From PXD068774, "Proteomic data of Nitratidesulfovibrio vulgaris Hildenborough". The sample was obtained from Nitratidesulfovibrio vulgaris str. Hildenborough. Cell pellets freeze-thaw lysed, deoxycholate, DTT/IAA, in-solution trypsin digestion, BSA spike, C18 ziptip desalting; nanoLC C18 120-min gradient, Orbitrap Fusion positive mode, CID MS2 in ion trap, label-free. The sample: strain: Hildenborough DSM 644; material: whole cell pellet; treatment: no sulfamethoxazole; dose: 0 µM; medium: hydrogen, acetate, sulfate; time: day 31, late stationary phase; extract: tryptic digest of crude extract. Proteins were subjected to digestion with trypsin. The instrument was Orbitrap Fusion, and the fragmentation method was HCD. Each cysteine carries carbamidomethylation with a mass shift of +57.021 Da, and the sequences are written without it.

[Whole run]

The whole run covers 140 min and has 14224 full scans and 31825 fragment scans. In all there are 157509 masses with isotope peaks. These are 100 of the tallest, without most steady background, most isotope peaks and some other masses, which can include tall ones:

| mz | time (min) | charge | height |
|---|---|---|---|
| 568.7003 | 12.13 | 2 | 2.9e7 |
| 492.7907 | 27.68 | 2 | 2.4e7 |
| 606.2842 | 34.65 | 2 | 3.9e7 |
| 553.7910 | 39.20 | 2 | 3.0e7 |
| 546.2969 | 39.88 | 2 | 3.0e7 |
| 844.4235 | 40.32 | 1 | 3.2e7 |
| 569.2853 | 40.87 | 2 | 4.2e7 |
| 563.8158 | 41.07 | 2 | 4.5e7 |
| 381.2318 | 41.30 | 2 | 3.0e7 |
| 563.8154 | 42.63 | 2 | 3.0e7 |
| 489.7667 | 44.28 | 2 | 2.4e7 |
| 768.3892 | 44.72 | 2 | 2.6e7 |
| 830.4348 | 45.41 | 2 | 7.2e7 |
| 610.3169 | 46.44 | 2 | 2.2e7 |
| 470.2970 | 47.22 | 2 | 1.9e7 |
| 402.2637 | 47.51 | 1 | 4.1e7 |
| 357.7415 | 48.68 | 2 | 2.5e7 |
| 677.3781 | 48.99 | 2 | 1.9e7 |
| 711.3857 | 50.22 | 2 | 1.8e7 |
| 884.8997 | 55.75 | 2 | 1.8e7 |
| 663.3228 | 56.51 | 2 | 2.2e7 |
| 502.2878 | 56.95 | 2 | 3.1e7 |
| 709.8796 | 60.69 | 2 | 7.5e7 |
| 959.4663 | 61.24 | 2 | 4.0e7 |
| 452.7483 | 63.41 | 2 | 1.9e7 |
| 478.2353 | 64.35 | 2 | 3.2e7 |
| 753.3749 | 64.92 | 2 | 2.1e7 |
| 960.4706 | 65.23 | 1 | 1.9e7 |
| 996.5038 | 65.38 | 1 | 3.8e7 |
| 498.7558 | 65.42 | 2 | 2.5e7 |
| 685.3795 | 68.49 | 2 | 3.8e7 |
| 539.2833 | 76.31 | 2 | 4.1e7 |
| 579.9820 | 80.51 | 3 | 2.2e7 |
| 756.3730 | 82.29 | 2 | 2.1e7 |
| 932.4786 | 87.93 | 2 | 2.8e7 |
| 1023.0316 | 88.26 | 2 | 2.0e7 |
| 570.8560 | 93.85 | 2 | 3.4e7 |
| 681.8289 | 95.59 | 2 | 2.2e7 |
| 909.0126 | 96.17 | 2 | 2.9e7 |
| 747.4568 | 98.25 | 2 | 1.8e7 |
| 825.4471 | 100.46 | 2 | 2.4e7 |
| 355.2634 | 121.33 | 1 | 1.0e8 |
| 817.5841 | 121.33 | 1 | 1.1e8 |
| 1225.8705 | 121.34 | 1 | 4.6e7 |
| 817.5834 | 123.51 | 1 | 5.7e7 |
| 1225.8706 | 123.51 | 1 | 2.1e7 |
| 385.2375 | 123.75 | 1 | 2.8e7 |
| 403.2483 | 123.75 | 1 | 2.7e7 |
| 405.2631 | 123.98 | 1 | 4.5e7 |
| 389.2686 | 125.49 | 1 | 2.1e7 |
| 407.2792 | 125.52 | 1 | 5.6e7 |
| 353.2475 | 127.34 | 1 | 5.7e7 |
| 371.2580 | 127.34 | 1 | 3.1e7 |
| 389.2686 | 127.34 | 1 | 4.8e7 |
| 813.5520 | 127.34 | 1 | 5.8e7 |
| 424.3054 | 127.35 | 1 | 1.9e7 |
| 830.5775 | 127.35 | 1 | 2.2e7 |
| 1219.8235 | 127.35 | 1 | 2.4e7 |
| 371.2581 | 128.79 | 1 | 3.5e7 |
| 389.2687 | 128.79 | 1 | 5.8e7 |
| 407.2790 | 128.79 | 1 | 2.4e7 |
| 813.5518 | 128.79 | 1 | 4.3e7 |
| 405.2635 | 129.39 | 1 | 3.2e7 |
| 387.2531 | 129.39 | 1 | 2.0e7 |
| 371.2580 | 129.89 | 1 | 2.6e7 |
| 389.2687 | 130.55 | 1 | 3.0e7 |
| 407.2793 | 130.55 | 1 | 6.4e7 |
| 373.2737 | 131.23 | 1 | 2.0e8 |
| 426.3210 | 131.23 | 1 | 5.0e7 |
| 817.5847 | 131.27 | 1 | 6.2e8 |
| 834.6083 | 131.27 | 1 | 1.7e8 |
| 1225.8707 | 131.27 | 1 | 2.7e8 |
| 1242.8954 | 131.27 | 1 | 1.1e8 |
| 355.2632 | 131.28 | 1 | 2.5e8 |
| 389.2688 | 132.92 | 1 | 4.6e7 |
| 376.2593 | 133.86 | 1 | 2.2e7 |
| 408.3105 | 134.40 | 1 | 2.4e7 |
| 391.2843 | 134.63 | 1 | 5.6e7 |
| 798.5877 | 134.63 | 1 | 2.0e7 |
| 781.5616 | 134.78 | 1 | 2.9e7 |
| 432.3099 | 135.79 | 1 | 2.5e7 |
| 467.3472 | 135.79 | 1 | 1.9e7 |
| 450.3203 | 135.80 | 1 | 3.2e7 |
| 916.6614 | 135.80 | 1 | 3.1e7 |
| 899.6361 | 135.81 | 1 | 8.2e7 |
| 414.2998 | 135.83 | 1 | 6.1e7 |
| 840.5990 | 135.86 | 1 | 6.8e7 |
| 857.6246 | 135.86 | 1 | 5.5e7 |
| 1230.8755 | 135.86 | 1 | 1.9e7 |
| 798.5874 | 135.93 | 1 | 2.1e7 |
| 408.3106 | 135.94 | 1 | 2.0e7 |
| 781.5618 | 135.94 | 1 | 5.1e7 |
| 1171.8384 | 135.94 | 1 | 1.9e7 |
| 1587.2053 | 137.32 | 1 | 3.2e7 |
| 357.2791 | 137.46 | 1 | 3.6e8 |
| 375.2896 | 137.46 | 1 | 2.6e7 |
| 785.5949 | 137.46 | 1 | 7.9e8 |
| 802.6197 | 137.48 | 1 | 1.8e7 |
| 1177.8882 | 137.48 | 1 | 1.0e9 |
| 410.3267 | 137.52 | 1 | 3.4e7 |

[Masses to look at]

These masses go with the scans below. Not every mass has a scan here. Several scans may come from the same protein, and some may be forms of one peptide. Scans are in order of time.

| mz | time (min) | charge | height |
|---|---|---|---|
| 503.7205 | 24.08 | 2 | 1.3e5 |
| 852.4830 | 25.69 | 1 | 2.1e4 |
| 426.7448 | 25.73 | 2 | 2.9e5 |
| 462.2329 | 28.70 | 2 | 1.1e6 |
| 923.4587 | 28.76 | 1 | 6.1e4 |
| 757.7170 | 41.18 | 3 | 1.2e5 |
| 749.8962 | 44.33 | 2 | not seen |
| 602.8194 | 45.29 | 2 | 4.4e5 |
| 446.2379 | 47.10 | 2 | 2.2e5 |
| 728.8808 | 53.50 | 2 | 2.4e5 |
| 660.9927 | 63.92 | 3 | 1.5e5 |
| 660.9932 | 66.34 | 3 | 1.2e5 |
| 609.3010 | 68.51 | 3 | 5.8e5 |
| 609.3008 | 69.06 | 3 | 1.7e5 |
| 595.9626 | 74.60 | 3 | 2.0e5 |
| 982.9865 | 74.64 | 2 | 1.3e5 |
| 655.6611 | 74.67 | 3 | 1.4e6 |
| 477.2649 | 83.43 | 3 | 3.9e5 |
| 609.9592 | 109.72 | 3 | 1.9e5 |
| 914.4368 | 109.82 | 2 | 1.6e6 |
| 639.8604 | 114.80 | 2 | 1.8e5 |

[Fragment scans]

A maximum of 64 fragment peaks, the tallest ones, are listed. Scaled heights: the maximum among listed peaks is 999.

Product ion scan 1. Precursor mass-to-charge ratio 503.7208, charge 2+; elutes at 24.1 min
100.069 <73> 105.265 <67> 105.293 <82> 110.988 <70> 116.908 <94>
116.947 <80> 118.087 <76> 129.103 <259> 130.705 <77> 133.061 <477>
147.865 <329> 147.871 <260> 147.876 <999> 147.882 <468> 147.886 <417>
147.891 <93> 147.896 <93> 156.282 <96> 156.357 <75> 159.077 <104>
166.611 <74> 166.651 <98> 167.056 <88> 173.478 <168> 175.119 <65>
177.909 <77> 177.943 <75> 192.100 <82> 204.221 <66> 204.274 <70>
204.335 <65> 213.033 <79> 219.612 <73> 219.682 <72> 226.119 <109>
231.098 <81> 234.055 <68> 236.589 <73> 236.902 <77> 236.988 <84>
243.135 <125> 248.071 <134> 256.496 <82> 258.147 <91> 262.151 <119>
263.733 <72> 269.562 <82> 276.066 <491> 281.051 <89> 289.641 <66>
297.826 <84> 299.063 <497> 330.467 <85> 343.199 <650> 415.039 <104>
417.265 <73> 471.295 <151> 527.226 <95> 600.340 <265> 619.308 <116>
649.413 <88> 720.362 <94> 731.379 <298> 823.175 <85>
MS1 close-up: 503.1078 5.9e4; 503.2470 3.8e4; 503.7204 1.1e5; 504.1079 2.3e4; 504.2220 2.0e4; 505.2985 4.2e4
Fragment matches: 118.087: y1; 343.199: y4; 471.295: y5; 600.340: y6; 731.379: y7; 276.066: b2; 248.071: a2; 226.119: int. PGA
Ranked matches:
1) DCMEKPGAV - 0.99

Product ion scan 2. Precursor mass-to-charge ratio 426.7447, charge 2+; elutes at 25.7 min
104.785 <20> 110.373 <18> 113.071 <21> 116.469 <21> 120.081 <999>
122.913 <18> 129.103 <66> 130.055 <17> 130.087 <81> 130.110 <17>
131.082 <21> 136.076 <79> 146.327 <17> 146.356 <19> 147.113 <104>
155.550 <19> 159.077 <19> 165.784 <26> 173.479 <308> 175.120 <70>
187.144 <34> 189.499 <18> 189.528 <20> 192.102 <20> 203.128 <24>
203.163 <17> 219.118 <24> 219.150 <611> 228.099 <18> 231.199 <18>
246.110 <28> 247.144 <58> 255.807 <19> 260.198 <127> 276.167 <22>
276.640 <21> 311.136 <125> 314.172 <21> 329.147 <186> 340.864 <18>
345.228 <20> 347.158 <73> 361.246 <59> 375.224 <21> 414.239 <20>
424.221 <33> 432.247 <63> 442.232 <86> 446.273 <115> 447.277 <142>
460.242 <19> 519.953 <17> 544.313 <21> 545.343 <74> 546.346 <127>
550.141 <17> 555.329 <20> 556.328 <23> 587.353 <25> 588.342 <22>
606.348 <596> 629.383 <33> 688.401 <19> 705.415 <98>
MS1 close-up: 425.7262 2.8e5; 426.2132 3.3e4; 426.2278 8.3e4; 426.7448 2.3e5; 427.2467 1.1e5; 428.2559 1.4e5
Fragment matches: 147.113: y1; 260.198: y2; 361.246: y3; 606.348: y6; 705.415: y7; 247.144: b2; 129.103: y1-H2O; 130.087: y1-NH3; 588.342: y6-H2O; 219.150: a2; 131.082: int. GT-CO; 159.077: int. GT; 228.099: int. SGT-H2O; 246.110: int. SGT; 347.158: int. SGTT; 120.081: Imm-F
Ranked matches:
1) FVSGTTIK - 0.98

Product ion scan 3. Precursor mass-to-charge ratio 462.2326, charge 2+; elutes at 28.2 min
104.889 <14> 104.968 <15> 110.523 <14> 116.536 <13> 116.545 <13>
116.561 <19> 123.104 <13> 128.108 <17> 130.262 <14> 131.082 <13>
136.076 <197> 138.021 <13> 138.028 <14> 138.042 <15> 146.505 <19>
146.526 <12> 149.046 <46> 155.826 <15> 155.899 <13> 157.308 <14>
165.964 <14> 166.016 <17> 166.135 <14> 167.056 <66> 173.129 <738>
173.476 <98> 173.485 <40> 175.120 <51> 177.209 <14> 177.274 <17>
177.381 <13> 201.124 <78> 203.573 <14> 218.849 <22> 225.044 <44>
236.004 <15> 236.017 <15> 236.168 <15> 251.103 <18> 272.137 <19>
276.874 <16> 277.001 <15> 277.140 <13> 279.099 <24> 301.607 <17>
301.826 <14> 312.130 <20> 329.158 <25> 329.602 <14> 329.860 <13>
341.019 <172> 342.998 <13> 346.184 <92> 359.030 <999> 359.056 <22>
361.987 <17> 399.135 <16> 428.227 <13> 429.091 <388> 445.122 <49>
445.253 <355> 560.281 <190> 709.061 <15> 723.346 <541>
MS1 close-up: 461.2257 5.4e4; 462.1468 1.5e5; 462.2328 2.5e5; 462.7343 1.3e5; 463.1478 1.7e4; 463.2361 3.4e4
Fragment matches: 175.120: y1; 346.184: y3; 445.253: y4; 560.281: y5; 723.346: y6; 201.124: b2; 272.137: y2-NH3; 329.158: y3-NH3; 428.227: y4-NH3; 173.129: a2; 251.103: int. YD-CO; 279.099: int. YD; 136.076: Imm-Y
Ranked matches:
1) SIYDVGNR - 0.99

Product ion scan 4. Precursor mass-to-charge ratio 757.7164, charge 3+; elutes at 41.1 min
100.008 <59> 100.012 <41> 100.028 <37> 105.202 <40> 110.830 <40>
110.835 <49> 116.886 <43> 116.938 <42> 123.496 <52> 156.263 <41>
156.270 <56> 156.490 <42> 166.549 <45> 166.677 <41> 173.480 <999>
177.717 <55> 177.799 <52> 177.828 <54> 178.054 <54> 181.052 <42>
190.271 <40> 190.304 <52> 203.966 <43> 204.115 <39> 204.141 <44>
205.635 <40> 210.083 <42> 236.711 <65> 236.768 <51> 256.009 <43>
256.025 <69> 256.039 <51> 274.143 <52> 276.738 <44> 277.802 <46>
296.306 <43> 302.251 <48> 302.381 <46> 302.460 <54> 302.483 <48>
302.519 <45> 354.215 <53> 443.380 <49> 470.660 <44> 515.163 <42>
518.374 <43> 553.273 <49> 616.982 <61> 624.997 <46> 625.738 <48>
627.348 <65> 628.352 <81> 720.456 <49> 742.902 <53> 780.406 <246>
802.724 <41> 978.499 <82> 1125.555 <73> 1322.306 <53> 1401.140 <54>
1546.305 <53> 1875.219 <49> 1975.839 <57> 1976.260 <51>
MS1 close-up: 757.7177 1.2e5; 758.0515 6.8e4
Fragment matches: 274.143: y3; 627.348: y7; 1125.555: y12; 780.406: b8; 978.499: b10
Ranked matches:
1) ARPGSPVDPTPAPDTGQPAGKPAS - 0.60

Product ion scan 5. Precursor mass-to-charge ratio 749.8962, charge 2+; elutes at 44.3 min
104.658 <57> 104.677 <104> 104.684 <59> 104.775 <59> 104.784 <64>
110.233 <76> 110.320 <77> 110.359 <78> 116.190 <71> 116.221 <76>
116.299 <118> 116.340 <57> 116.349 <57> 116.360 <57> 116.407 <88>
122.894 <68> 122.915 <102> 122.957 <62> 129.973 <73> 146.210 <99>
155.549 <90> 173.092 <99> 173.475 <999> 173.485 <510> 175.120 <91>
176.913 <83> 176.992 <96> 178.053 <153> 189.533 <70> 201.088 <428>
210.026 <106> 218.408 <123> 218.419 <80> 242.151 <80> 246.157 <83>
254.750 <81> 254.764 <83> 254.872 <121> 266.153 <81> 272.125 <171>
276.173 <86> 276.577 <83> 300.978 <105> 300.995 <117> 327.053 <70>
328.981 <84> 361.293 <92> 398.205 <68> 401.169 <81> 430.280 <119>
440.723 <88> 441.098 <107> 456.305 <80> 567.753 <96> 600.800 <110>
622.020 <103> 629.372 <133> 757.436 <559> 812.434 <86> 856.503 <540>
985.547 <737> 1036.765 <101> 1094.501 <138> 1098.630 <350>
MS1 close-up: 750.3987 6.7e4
Fragment matches: 175.120: y1; 246.157: y2; 430.280: y4; 629.372: y6; 757.436: y7; 856.503: y8; 985.547: y9; 1098.630: y10; 201.088: b2; 272.125: b3; 401.169: b4; 173.092: a2
Ranked matches:
1) AEAELEVQQAALAR - 0.99

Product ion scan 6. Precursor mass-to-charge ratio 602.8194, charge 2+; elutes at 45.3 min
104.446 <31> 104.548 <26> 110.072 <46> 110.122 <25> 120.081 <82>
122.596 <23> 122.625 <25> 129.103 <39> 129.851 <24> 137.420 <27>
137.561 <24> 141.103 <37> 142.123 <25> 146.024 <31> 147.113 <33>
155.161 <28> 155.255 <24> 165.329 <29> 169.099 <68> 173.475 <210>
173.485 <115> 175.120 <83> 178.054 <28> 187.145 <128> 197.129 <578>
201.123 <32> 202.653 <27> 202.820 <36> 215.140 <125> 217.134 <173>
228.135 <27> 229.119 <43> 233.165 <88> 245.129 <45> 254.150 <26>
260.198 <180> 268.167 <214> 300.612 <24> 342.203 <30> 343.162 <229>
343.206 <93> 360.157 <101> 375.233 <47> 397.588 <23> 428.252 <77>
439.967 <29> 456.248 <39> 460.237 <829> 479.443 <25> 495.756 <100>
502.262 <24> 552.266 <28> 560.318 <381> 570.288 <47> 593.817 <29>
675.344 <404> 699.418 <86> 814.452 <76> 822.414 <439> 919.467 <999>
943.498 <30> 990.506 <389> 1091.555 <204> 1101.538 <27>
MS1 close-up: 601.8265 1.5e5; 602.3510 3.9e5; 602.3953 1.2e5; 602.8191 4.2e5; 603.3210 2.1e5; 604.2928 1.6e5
Fragment matches: 175.120: y1; 375.233: y3; 560.318: y5; 675.344: y6; 822.414: y7; 919.467: y8; 460.237: y8^2; 990.506: y9; 495.756: y9^2; 1091.555: y10; 215.140: b2; 943.498: b9; 197.129: b2-H2O; 268.167: b3-H2O; 187.145: a2; 593.817: p-H2O^2; 141.103: int. AP-CO; 169.099: int. AP; 201.123: int. IS; 217.134: int. PF-CO; 245.129: int. PF; 360.157: int. PFD; 120.081: Imm-F
Ranked matches:
1) ITAPFDGQISR - 0.99

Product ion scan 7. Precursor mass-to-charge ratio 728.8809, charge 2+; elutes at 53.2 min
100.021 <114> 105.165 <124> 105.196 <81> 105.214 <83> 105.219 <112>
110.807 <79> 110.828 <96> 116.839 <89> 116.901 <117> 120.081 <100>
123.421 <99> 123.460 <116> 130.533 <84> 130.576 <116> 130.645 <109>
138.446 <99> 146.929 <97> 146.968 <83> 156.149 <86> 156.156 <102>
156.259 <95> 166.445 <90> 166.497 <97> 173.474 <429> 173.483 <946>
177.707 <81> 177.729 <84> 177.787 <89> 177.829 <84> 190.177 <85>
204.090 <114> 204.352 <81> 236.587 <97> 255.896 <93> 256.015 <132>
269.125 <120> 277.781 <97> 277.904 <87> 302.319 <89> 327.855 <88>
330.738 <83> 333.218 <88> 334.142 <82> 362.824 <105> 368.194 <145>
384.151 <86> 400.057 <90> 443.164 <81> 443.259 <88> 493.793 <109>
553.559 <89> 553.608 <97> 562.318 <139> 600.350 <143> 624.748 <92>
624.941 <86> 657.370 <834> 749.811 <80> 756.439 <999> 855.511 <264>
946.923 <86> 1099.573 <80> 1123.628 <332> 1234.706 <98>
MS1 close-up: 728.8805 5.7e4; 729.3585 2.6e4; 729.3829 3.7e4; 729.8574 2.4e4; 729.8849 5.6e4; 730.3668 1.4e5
Fragment matches: 600.350: y6; 657.370: y7; 756.439: y8; 855.511: y9; 1123.628: y12; 562.318: y12^2; 334.142: b3; 269.125: int. PGN; 368.194: int. PGNV; 384.151: int. DPGN; 120.081: Imm-F
Ranked matches:
1) FADPGNVVGPGAVTR - 0.90

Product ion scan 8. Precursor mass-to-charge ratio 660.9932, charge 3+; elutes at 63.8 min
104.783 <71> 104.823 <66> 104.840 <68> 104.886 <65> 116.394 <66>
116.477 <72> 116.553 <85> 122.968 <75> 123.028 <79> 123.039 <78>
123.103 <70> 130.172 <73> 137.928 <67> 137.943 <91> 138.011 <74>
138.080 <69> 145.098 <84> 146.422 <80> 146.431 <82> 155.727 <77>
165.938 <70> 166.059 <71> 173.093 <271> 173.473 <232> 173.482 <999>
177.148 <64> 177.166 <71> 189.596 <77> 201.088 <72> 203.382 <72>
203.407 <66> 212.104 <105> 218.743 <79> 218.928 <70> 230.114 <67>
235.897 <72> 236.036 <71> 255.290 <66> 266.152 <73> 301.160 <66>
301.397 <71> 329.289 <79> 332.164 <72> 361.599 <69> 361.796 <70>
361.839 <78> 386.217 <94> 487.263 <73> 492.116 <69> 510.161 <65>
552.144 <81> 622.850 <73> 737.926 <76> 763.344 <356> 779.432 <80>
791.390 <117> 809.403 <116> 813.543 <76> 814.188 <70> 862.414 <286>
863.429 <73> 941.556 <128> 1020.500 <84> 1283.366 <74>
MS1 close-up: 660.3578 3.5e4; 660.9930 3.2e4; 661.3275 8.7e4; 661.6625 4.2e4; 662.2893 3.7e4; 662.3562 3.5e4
Fragment matches: 386.217: y3; 487.263: y4; 763.344: y6; 862.414: y7; 809.403: b7; 1020.500: b9; 791.390: b7-H2O
Ranked matches:
1) EVVHALCPNVVEM[Oxidation]TPNR - 0.90

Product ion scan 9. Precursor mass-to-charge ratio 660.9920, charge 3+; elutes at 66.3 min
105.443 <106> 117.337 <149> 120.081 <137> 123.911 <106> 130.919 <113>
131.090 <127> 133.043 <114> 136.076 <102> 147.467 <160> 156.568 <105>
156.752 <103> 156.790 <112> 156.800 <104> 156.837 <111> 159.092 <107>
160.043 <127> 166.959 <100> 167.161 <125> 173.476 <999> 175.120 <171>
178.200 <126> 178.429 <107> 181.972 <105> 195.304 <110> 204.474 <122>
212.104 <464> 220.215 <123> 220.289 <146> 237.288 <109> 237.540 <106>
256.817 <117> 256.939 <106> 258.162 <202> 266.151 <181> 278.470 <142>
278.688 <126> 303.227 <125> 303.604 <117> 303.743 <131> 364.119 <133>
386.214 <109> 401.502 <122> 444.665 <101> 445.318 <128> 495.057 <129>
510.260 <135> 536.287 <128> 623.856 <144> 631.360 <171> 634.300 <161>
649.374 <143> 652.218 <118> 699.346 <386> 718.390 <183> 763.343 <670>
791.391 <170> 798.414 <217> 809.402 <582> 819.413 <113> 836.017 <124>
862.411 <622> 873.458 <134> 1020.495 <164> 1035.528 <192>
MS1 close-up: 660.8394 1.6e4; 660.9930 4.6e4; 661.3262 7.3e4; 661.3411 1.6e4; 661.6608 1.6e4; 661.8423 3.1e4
Same precursor as scan 8, but 2 min later. Recurring here: scan 8's b7, b9, y3, y6 and y7.
Fragment matches: 175.120: y1; 386.214: y3; 634.300: y5; 763.343: y6; 862.411: y7; 536.287: b5; 649.374: b6; 809.402: b7; 1020.495: b9; 699.346: y6-CH4SO; 798.414: y7-CH4SO; 631.360: b6-H2O; 791.391: b7-H2O; 133.043: Imm-C(cam)
Ranked matches:
1) EVVHALCPNVVEM[Oxidation]TPNR - 0.99

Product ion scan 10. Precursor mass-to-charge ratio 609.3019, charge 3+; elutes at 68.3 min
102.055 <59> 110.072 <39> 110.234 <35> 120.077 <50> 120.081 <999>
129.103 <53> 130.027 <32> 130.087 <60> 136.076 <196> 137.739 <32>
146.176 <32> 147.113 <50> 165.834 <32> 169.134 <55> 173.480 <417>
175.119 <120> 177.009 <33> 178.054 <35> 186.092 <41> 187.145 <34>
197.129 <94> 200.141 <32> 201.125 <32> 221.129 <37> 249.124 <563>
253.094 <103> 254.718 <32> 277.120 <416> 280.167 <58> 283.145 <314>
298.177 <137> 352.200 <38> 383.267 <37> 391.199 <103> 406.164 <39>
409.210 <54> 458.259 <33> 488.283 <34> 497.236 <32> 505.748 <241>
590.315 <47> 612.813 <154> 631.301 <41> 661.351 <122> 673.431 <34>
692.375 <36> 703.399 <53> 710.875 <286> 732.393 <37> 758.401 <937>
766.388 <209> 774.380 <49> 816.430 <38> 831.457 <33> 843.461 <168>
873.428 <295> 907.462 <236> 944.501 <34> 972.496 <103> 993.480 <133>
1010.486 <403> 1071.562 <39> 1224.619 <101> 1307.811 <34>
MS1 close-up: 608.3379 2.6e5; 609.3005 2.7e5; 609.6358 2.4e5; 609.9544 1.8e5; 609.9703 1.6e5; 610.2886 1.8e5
Fragment matches: 175.119: y1; 661.351: y5; 758.401: y6; 873.428: y7; 1010.486: y8; 505.748: y8^2; 1224.619: y10; 612.813: y10^2; 710.875: y12^2; 277.120: b2; 406.164: b3; 497.236: y8-NH3^2; 766.388: y13-H2O^2; 249.124: a2; 169.134: int. PV-CO; 197.129: int. PV; 201.125: int. VT; 253.094: int. HD; 280.167: int. PVT-H2O; 298.177: int. PVT; 352.200: int. TIH; 102.055: Imm-E; 110.072: Imm-H; 120.081: Imm-F
Ranked matches:
1) FEEPVTIHDPCNIVR - 0.99

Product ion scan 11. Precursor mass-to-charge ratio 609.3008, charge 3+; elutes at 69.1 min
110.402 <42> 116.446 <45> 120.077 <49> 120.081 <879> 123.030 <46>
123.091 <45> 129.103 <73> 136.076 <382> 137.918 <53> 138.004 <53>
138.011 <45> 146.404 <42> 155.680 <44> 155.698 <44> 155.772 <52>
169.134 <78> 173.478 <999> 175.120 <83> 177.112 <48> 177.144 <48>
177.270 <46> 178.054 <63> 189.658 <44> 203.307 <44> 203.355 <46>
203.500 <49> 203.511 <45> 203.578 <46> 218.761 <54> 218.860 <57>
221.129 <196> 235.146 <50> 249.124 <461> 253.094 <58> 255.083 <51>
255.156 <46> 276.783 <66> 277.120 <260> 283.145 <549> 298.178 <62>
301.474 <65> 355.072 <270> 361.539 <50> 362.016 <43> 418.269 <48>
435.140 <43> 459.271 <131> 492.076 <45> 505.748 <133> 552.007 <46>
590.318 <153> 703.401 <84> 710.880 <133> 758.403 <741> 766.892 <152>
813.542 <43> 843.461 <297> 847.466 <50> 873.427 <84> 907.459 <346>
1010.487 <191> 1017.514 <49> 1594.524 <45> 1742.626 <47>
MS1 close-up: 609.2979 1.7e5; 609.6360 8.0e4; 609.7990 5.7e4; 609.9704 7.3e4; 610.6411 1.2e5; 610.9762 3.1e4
Same precursor as scan 10. Shared peaks include that scan's b2, y1, y6, y7, y8, y8^2 and y12^2.
Fragment matches: 175.120: y1; 758.403: y6; 873.427: y7; 1010.487: y8; 505.748: y8^2; 710.880: y12^2; 277.120: b2; 766.892: y13-NH3^2; 249.124: a2; 298.178: int. PVT; 120.081: Imm-F
Ranked matches:
1) FEEPVTIHDPCNIVR - 0.90

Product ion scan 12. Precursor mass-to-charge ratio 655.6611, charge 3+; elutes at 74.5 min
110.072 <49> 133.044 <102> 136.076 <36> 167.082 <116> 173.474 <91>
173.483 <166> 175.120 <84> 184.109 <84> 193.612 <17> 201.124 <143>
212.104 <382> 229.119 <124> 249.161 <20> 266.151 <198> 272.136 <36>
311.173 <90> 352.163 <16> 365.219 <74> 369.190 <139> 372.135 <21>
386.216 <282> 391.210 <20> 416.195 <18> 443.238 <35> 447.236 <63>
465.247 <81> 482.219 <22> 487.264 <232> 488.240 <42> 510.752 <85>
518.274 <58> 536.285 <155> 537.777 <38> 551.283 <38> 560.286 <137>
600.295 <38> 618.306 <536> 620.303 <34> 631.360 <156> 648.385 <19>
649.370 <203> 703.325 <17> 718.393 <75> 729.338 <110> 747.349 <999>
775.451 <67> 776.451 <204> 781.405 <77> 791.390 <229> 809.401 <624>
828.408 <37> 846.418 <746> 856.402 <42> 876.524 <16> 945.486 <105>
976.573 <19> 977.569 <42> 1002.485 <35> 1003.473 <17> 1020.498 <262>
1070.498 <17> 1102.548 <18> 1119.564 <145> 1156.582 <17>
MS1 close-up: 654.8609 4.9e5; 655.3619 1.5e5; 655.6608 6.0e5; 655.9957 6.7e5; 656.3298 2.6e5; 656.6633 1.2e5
Compared with scan 9, this peptide measures about 15.99 Da lighter. Shared peaks include scan 9's b5, b6, b7, b9, y1 and y3. Moved by the same mass: scan 9's y5 to 618.306, y6 to 747.349, y7 to 846.418.
Fragment matches: 175.120: y1; 386.216: y3; 193.612: y3^2; 487.264: y4; 618.306: y5; 747.349: y6; 846.418: y7; 945.486: y8; 1156.582: y10; 229.119: b2; 465.247: b4; 536.285: b5; 649.370: b6; 809.401: b7; 1020.498: b9; 510.752: b9^2; 1119.564: b10; 560.286: b10^2; 272.136: y2-NH3; 369.190: y3-NH3; 600.295: y5-H2O; 729.338: y6-H2O; 828.408: y7-H2O; 447.236: b4-H2O; 518.274: b5-H2O; 631.360: b6-H2O; 791.390: b7-H2O; 1002.485: b9-H2O; 1003.473: b9-NH3; 1102.548: b10-NH3; 551.283: b10-H2O^2; 201.124: a2; 781.405: a7; 184.109: int. PN-CO; 212.104: int. PN; 311.173: int. PNV; 372.135: int. CPN; 482.219: int. HALC; 110.072: Imm-H; 133.044: Imm-C(cam)
Ranked matches:
1) EVVHALCPNVVEMTPNR - 0.99

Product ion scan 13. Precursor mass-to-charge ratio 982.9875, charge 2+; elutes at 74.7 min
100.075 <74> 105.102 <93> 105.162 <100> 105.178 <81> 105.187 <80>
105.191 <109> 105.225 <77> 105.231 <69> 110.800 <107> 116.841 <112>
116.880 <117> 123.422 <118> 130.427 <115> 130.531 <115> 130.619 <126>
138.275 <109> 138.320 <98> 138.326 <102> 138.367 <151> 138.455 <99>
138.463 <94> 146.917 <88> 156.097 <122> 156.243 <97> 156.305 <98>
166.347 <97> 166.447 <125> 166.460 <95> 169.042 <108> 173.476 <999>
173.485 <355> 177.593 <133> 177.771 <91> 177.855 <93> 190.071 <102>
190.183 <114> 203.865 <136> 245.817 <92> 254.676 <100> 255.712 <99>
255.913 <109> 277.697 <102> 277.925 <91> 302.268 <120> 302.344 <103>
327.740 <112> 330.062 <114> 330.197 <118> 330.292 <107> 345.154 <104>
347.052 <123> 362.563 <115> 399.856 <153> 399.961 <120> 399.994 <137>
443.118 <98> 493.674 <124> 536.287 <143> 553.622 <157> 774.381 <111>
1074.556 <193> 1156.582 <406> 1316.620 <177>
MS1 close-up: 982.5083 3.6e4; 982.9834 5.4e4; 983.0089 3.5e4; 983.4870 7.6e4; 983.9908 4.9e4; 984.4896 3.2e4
Fragment matches: 1156.582: y10; 1316.620: y11; 536.287: b5
Ranked matches:
1) EVVHALCPNVVEMTPNR - 0.60

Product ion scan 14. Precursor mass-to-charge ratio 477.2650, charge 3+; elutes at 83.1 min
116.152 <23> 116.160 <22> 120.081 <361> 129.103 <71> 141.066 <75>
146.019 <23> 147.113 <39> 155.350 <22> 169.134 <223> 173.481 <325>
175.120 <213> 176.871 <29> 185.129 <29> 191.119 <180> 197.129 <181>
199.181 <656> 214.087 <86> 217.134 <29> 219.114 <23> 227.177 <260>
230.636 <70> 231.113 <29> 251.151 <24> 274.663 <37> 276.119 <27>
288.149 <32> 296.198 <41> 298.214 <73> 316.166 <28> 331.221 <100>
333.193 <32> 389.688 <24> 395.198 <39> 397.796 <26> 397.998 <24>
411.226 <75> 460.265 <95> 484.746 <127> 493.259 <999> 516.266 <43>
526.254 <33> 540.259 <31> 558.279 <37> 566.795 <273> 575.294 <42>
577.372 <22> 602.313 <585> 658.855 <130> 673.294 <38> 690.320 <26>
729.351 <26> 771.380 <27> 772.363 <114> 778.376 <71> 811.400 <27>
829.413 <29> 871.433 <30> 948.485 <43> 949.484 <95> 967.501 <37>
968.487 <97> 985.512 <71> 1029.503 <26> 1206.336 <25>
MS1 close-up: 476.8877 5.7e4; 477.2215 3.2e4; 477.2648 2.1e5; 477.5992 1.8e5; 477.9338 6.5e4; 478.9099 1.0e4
Fragment matches: 175.120: y1; 331.221: y2; 460.265: y3; 230.636: y3^2; 575.294: y4; 288.149: y4^2; 690.320: y5; 395.198: y6^2; 985.512: y8; 493.259: y8^2; 566.795: y9^2; 602.313: y10^2; 658.855: y11^2; 227.177: b2; 298.214: b3; 673.294: y5-NH3; 771.380: y6-H2O; 772.363: y6-NH3; 871.433: y7-NH3; 967.501: y8-H2O; 968.487: y8-NH3; 484.746: y8-NH3^2; 558.279: y9-NH3^2; 199.181: a2; 169.134: int. PV-CO; 185.129: int. LA; 191.119: int. AF-CO; 197.129: int. PV; 219.114: int. AF; 296.198: int. PVV; 316.166: int. AFP; 411.226: int. PVVD; 526.254: int. PVVDD; 120.081: Imm-F
Ranked matches:
1) LLAFPVVDDERR - 0.99

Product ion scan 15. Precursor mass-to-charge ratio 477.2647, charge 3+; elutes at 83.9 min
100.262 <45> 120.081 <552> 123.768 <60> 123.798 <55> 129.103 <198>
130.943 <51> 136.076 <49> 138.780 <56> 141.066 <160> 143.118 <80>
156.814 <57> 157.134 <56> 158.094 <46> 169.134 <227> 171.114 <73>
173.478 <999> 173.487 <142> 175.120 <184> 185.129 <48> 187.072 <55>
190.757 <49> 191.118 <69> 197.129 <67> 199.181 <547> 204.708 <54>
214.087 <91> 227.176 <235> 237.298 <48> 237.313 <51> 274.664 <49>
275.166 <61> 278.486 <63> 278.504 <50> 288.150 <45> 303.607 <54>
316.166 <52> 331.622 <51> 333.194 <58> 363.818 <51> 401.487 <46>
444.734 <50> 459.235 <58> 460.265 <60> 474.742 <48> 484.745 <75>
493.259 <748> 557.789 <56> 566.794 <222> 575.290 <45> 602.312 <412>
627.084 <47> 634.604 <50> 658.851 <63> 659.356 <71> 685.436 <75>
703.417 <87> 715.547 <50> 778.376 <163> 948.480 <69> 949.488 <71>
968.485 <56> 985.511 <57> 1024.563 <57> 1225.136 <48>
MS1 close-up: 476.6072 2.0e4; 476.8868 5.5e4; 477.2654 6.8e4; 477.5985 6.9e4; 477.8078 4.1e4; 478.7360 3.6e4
The same precursor as scan 14. Recurring here: scan 14's y3, y4, y4^2, y8, y8^2, y9^2, y10^2 and y11^2.
Fragment matches: 175.120: y1; 460.265: y3; 575.290: y4; 288.150: y4^2; 444.734: y7^2; 985.511: y8; 493.259: y8^2; 566.794: y9^2; 602.312: y10^2; 658.851: y11^2; 227.176: b2; 158.094: y1-NH3; 968.485: y8-NH3; 484.745: y8-NH3^2; 557.789: y9-H2O^2; 199.181: a2; 157.134: int. LA-CO; 169.134: int. PV-CO; 185.129: int. LA; 197.129: int. PV; 316.166: int. AFP; 120.081: Imm-F; 659.356: y11^2+i
Ranked matches:
1) LLAFPVVDDERR - 0.99

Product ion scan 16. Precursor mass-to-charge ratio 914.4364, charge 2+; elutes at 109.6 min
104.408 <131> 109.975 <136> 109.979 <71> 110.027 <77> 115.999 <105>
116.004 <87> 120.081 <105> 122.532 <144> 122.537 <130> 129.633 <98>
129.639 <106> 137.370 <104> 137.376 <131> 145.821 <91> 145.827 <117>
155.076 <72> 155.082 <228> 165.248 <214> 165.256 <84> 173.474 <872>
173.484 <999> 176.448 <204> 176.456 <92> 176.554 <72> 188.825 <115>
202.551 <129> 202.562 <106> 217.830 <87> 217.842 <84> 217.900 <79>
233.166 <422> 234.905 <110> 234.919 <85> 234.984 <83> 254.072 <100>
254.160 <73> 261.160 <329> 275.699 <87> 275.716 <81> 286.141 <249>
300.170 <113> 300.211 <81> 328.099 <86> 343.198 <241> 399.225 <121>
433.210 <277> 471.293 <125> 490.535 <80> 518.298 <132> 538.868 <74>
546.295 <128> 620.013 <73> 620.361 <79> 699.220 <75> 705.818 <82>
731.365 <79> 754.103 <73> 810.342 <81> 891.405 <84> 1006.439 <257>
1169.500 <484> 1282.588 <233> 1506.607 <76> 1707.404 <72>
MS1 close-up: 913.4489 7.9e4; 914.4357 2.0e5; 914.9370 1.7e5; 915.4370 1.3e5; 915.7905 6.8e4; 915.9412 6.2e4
Fragment matches: 343.198: y4; 471.293: y5; 891.405: y8; 1006.439: y9; 1169.500: y10; 1282.588: y11; 261.160: b2; 433.210: b4; 546.295: b5; 300.170: b3-H2O; 233.166: a2; 518.298: a5; 286.141: int. LGD; 399.225: int. LGDI; 120.081: Imm-F
Ranked matches:
1) FLGDIIYDCMEKPGAV - 0.99

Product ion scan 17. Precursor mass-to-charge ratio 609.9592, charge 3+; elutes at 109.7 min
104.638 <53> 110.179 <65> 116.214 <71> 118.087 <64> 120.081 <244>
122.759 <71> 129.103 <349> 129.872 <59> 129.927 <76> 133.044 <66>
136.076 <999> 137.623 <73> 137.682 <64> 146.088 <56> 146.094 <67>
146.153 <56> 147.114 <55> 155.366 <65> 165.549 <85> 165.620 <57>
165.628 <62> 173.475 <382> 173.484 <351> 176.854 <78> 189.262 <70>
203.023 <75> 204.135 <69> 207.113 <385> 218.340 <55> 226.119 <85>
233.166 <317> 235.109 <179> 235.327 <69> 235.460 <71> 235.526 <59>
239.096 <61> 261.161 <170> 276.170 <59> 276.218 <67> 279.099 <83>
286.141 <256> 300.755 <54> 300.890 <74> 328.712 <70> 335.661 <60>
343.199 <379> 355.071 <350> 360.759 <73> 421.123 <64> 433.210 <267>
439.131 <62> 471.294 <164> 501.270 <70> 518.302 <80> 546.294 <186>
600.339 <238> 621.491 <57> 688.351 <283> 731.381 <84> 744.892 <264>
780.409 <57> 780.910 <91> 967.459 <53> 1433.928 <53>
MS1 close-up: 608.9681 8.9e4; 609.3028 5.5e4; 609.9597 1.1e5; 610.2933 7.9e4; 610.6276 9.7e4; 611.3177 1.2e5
The same neutral mass as scan 16, in a different charge state and at about the same time. The peaks in common include scan 16's b2, b4, b5, y4 and y5.
Fragment matches: 118.087: y1; 343.199: y4; 471.294: y5; 600.339: y6; 731.381: y7; 261.161: b2; 433.210: b4; 546.294: b5; 233.166: a2; 518.302: a5; 226.119: int. PGA; 286.141: int. LGD; 421.123: int. CME; 439.131: int. YDC; 120.081: Imm-F; 133.044: Imm-C(cam); 136.076: Imm-Y
Ranked matches:
1) FLGDIIYDCMEKPGAV - 0.99

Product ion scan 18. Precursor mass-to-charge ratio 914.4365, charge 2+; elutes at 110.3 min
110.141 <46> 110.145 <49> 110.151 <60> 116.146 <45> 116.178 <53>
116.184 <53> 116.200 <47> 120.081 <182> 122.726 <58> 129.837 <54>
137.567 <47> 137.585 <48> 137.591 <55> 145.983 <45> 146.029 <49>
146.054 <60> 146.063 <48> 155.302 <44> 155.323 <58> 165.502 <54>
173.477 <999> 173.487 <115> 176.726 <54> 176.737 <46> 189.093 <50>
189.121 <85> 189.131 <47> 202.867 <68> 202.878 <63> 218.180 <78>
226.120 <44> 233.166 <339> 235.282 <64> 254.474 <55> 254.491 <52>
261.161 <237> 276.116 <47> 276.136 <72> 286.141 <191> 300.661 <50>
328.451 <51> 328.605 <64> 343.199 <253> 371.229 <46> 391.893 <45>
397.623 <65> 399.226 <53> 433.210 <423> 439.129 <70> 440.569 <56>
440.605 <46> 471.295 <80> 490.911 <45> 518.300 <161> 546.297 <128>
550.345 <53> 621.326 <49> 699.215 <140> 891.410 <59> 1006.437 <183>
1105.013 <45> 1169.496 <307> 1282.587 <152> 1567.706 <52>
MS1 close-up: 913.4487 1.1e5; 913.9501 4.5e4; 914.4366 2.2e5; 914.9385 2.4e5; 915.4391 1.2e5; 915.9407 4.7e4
Same precursor as scan 16. The peaks in common include scan 16's b4, b5, y4, y5, y8, y9, y10 and y11.
Fragment matches: 189.121: y2; 343.199: y4; 471.295: y5; 891.410: y8; 1006.437: y9; 1169.496: y10; 1282.587: y11; 261.161: b2; 433.210: b4; 546.297: b5; 233.166: a2; 518.300: a5; 226.120: int. PGA; 286.141: int. LGD; 399.226: int. LGDI; 439.129: int. YDC; 120.081: Imm-F
Ranked matches:
1) FLGDIIYDCMEKPGAV - 0.99

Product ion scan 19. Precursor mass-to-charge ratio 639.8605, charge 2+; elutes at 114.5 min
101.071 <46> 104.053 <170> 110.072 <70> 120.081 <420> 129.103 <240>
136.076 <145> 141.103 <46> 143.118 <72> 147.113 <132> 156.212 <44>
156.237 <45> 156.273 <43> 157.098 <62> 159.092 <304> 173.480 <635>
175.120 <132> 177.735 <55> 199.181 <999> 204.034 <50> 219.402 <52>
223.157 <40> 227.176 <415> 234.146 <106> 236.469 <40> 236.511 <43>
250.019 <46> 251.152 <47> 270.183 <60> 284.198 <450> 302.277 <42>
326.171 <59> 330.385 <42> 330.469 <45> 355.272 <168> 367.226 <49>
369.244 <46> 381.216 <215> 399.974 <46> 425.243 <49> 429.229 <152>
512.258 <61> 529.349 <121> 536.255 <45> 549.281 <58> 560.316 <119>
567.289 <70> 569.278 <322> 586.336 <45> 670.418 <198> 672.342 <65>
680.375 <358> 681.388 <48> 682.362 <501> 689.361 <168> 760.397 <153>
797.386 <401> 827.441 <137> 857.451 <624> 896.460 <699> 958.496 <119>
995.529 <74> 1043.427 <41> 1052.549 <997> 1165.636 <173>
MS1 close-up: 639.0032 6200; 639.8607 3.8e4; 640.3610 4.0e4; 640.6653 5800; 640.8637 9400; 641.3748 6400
Fragment matches: 147.113: y1; 234.146: y2; 381.216: y3; 512.258: y4; 569.278: y5; 682.362: y6; 797.386: y7; 896.460: y8; 995.529: y9; 1052.549: y10; 1165.636: y11; 227.176: b2; 284.198: b3; 129.103: y1-H2O; 199.181: a2; 157.098: int. GV; 270.183: int. LGV; 104.053: Imm-M; 120.081: Imm-F
Ranked matches:
1) ILGVVDIGMFSK - 0.99

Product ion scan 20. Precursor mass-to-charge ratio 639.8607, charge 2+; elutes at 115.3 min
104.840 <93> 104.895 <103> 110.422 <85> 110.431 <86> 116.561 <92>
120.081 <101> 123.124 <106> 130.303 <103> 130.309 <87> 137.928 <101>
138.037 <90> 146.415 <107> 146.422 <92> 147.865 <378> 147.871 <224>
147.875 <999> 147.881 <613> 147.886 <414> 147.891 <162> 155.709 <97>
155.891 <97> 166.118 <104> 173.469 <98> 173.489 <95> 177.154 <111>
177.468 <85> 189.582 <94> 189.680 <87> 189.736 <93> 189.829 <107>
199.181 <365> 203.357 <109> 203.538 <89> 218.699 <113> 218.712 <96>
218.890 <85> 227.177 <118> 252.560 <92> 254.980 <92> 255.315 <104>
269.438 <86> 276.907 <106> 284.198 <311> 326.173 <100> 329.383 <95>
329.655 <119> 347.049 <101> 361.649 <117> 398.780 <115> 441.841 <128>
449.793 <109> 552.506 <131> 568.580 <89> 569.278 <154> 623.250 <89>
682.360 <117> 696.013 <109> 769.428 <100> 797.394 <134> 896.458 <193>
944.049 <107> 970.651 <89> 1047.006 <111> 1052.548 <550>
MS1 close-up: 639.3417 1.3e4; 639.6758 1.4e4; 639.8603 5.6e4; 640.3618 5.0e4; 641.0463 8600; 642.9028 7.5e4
The same precursor as scan 19. Shared peaks include that scan's b2, b3, y5, y6, y7, y8 and y10.
Fragment matches: 569.278: y5; 682.360: y6; 797.394: y7; 896.458: y8; 1052.548: y10; 227.177: b2; 284.198: b3; 199.181: a2; 120.081: Imm-F
Ranked matches:
1) ILGVVDIGMFSK - 0.99

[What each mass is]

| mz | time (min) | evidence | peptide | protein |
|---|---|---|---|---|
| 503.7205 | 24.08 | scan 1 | DCMEKPGAV | Ferredoxin, 4Fe-4S, putative (Q72FF0) |
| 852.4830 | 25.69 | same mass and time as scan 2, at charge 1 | FVSGTTIK | Magnesium transporter MgtE, putative (Q72WT3) |
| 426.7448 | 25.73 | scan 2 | FVSGTTIK | Magnesium transporter MgtE, putative (Q72WT3) |
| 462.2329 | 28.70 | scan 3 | SIYDVGNR | Ferredoxin, 4Fe-4S, putative (Q72FF0) |
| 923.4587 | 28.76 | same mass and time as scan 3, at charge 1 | SIYDVGNR | Ferredoxin, 4Fe-4S, putative (Q72FF0) |
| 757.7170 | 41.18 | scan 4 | ARPGSPVDPTPAPDTGQPAGKPAS (uncertain) | Efflux transporter, RND family, MFP subunit (Q725M2), if the peptide is right |
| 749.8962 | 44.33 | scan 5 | AEAELEVQQAALAR | Efflux transporter, RND family, MFP subunit (Q725M2) |
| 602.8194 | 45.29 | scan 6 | ITAPFDGQISR | Efflux transporter, RND family, MFP subunit (Q725M2) |
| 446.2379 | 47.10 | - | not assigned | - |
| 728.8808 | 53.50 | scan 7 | FADPGNVVGPGAVTR | Efflux transporter, RND family, MFP subunit (Q725M2) |
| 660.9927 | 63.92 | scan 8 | EVVHALCPNVVEM[Oxidation]TPNR | Ferredoxin, 4Fe-4S, putative (Q72FF0) |
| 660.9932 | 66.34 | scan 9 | EVVHALCPNVVEM[Oxidation]TPNR | Ferredoxin, 4Fe-4S, putative (Q72FF0) |
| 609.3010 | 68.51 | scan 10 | FEEPVTIHDPCNIVR | Ferredoxin, 4Fe-4S, putative (Q72FF0) |
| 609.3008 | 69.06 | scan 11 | FEEPVTIHDPCNIVR | Ferredoxin, 4Fe-4S, putative (Q72FF0) |
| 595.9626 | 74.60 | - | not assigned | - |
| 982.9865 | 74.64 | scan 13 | EVVHALCPNVVEMTPNR (uncertain) | Ferredoxin, 4Fe-4S, putative (Q72FF0), if the peptide is right |
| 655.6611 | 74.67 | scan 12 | EVVHALCPNVVEMTPNR | Ferredoxin, 4Fe-4S, putative (Q72FF0) |
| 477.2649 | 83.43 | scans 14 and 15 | LLAFPVVDDERR | Magnesium transporter MgtE, putative (Q72WT3) |
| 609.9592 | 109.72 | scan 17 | FLGDIIYDCMEKPGAV | Ferredoxin, 4Fe-4S, putative (Q72FF0) |
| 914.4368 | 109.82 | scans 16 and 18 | FLGDIIYDCMEKPGAV | Ferredoxin, 4Fe-4S, putative (Q72FF0) |
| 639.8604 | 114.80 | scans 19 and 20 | ILGVVDIGMFSK | Magnesium transporter MgtE, putative (Q72WT3) |

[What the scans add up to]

- Scans 1, 3, 8, 9, 10, 11, 12, 16, 17 and 18: 5 peptides of Ferredoxin, 4Fe-4S, putative (DVU_0264, Q72FF0). These scans cover residues 276-283, 316-330, 340-356 and 424-439 of its 439 residues. Scan 13 may belong here too.
- Scans 2, 14, 15, 19 and 20: 3 peptides of Magnesium transporter MgtE, putative (DVUA0006, Q72WT3). These scans cover residues 24-31 and 106-129 of its 331 residues.
- Scans 5, 6 and 7: 3 peptides of Efflux transporter, RND family, MFP subunit (DVU_3247, Q725M2). These scans cover residues 109-122, 177-187 and 189-203 of its 389 residues. Scan 4 may belong here too.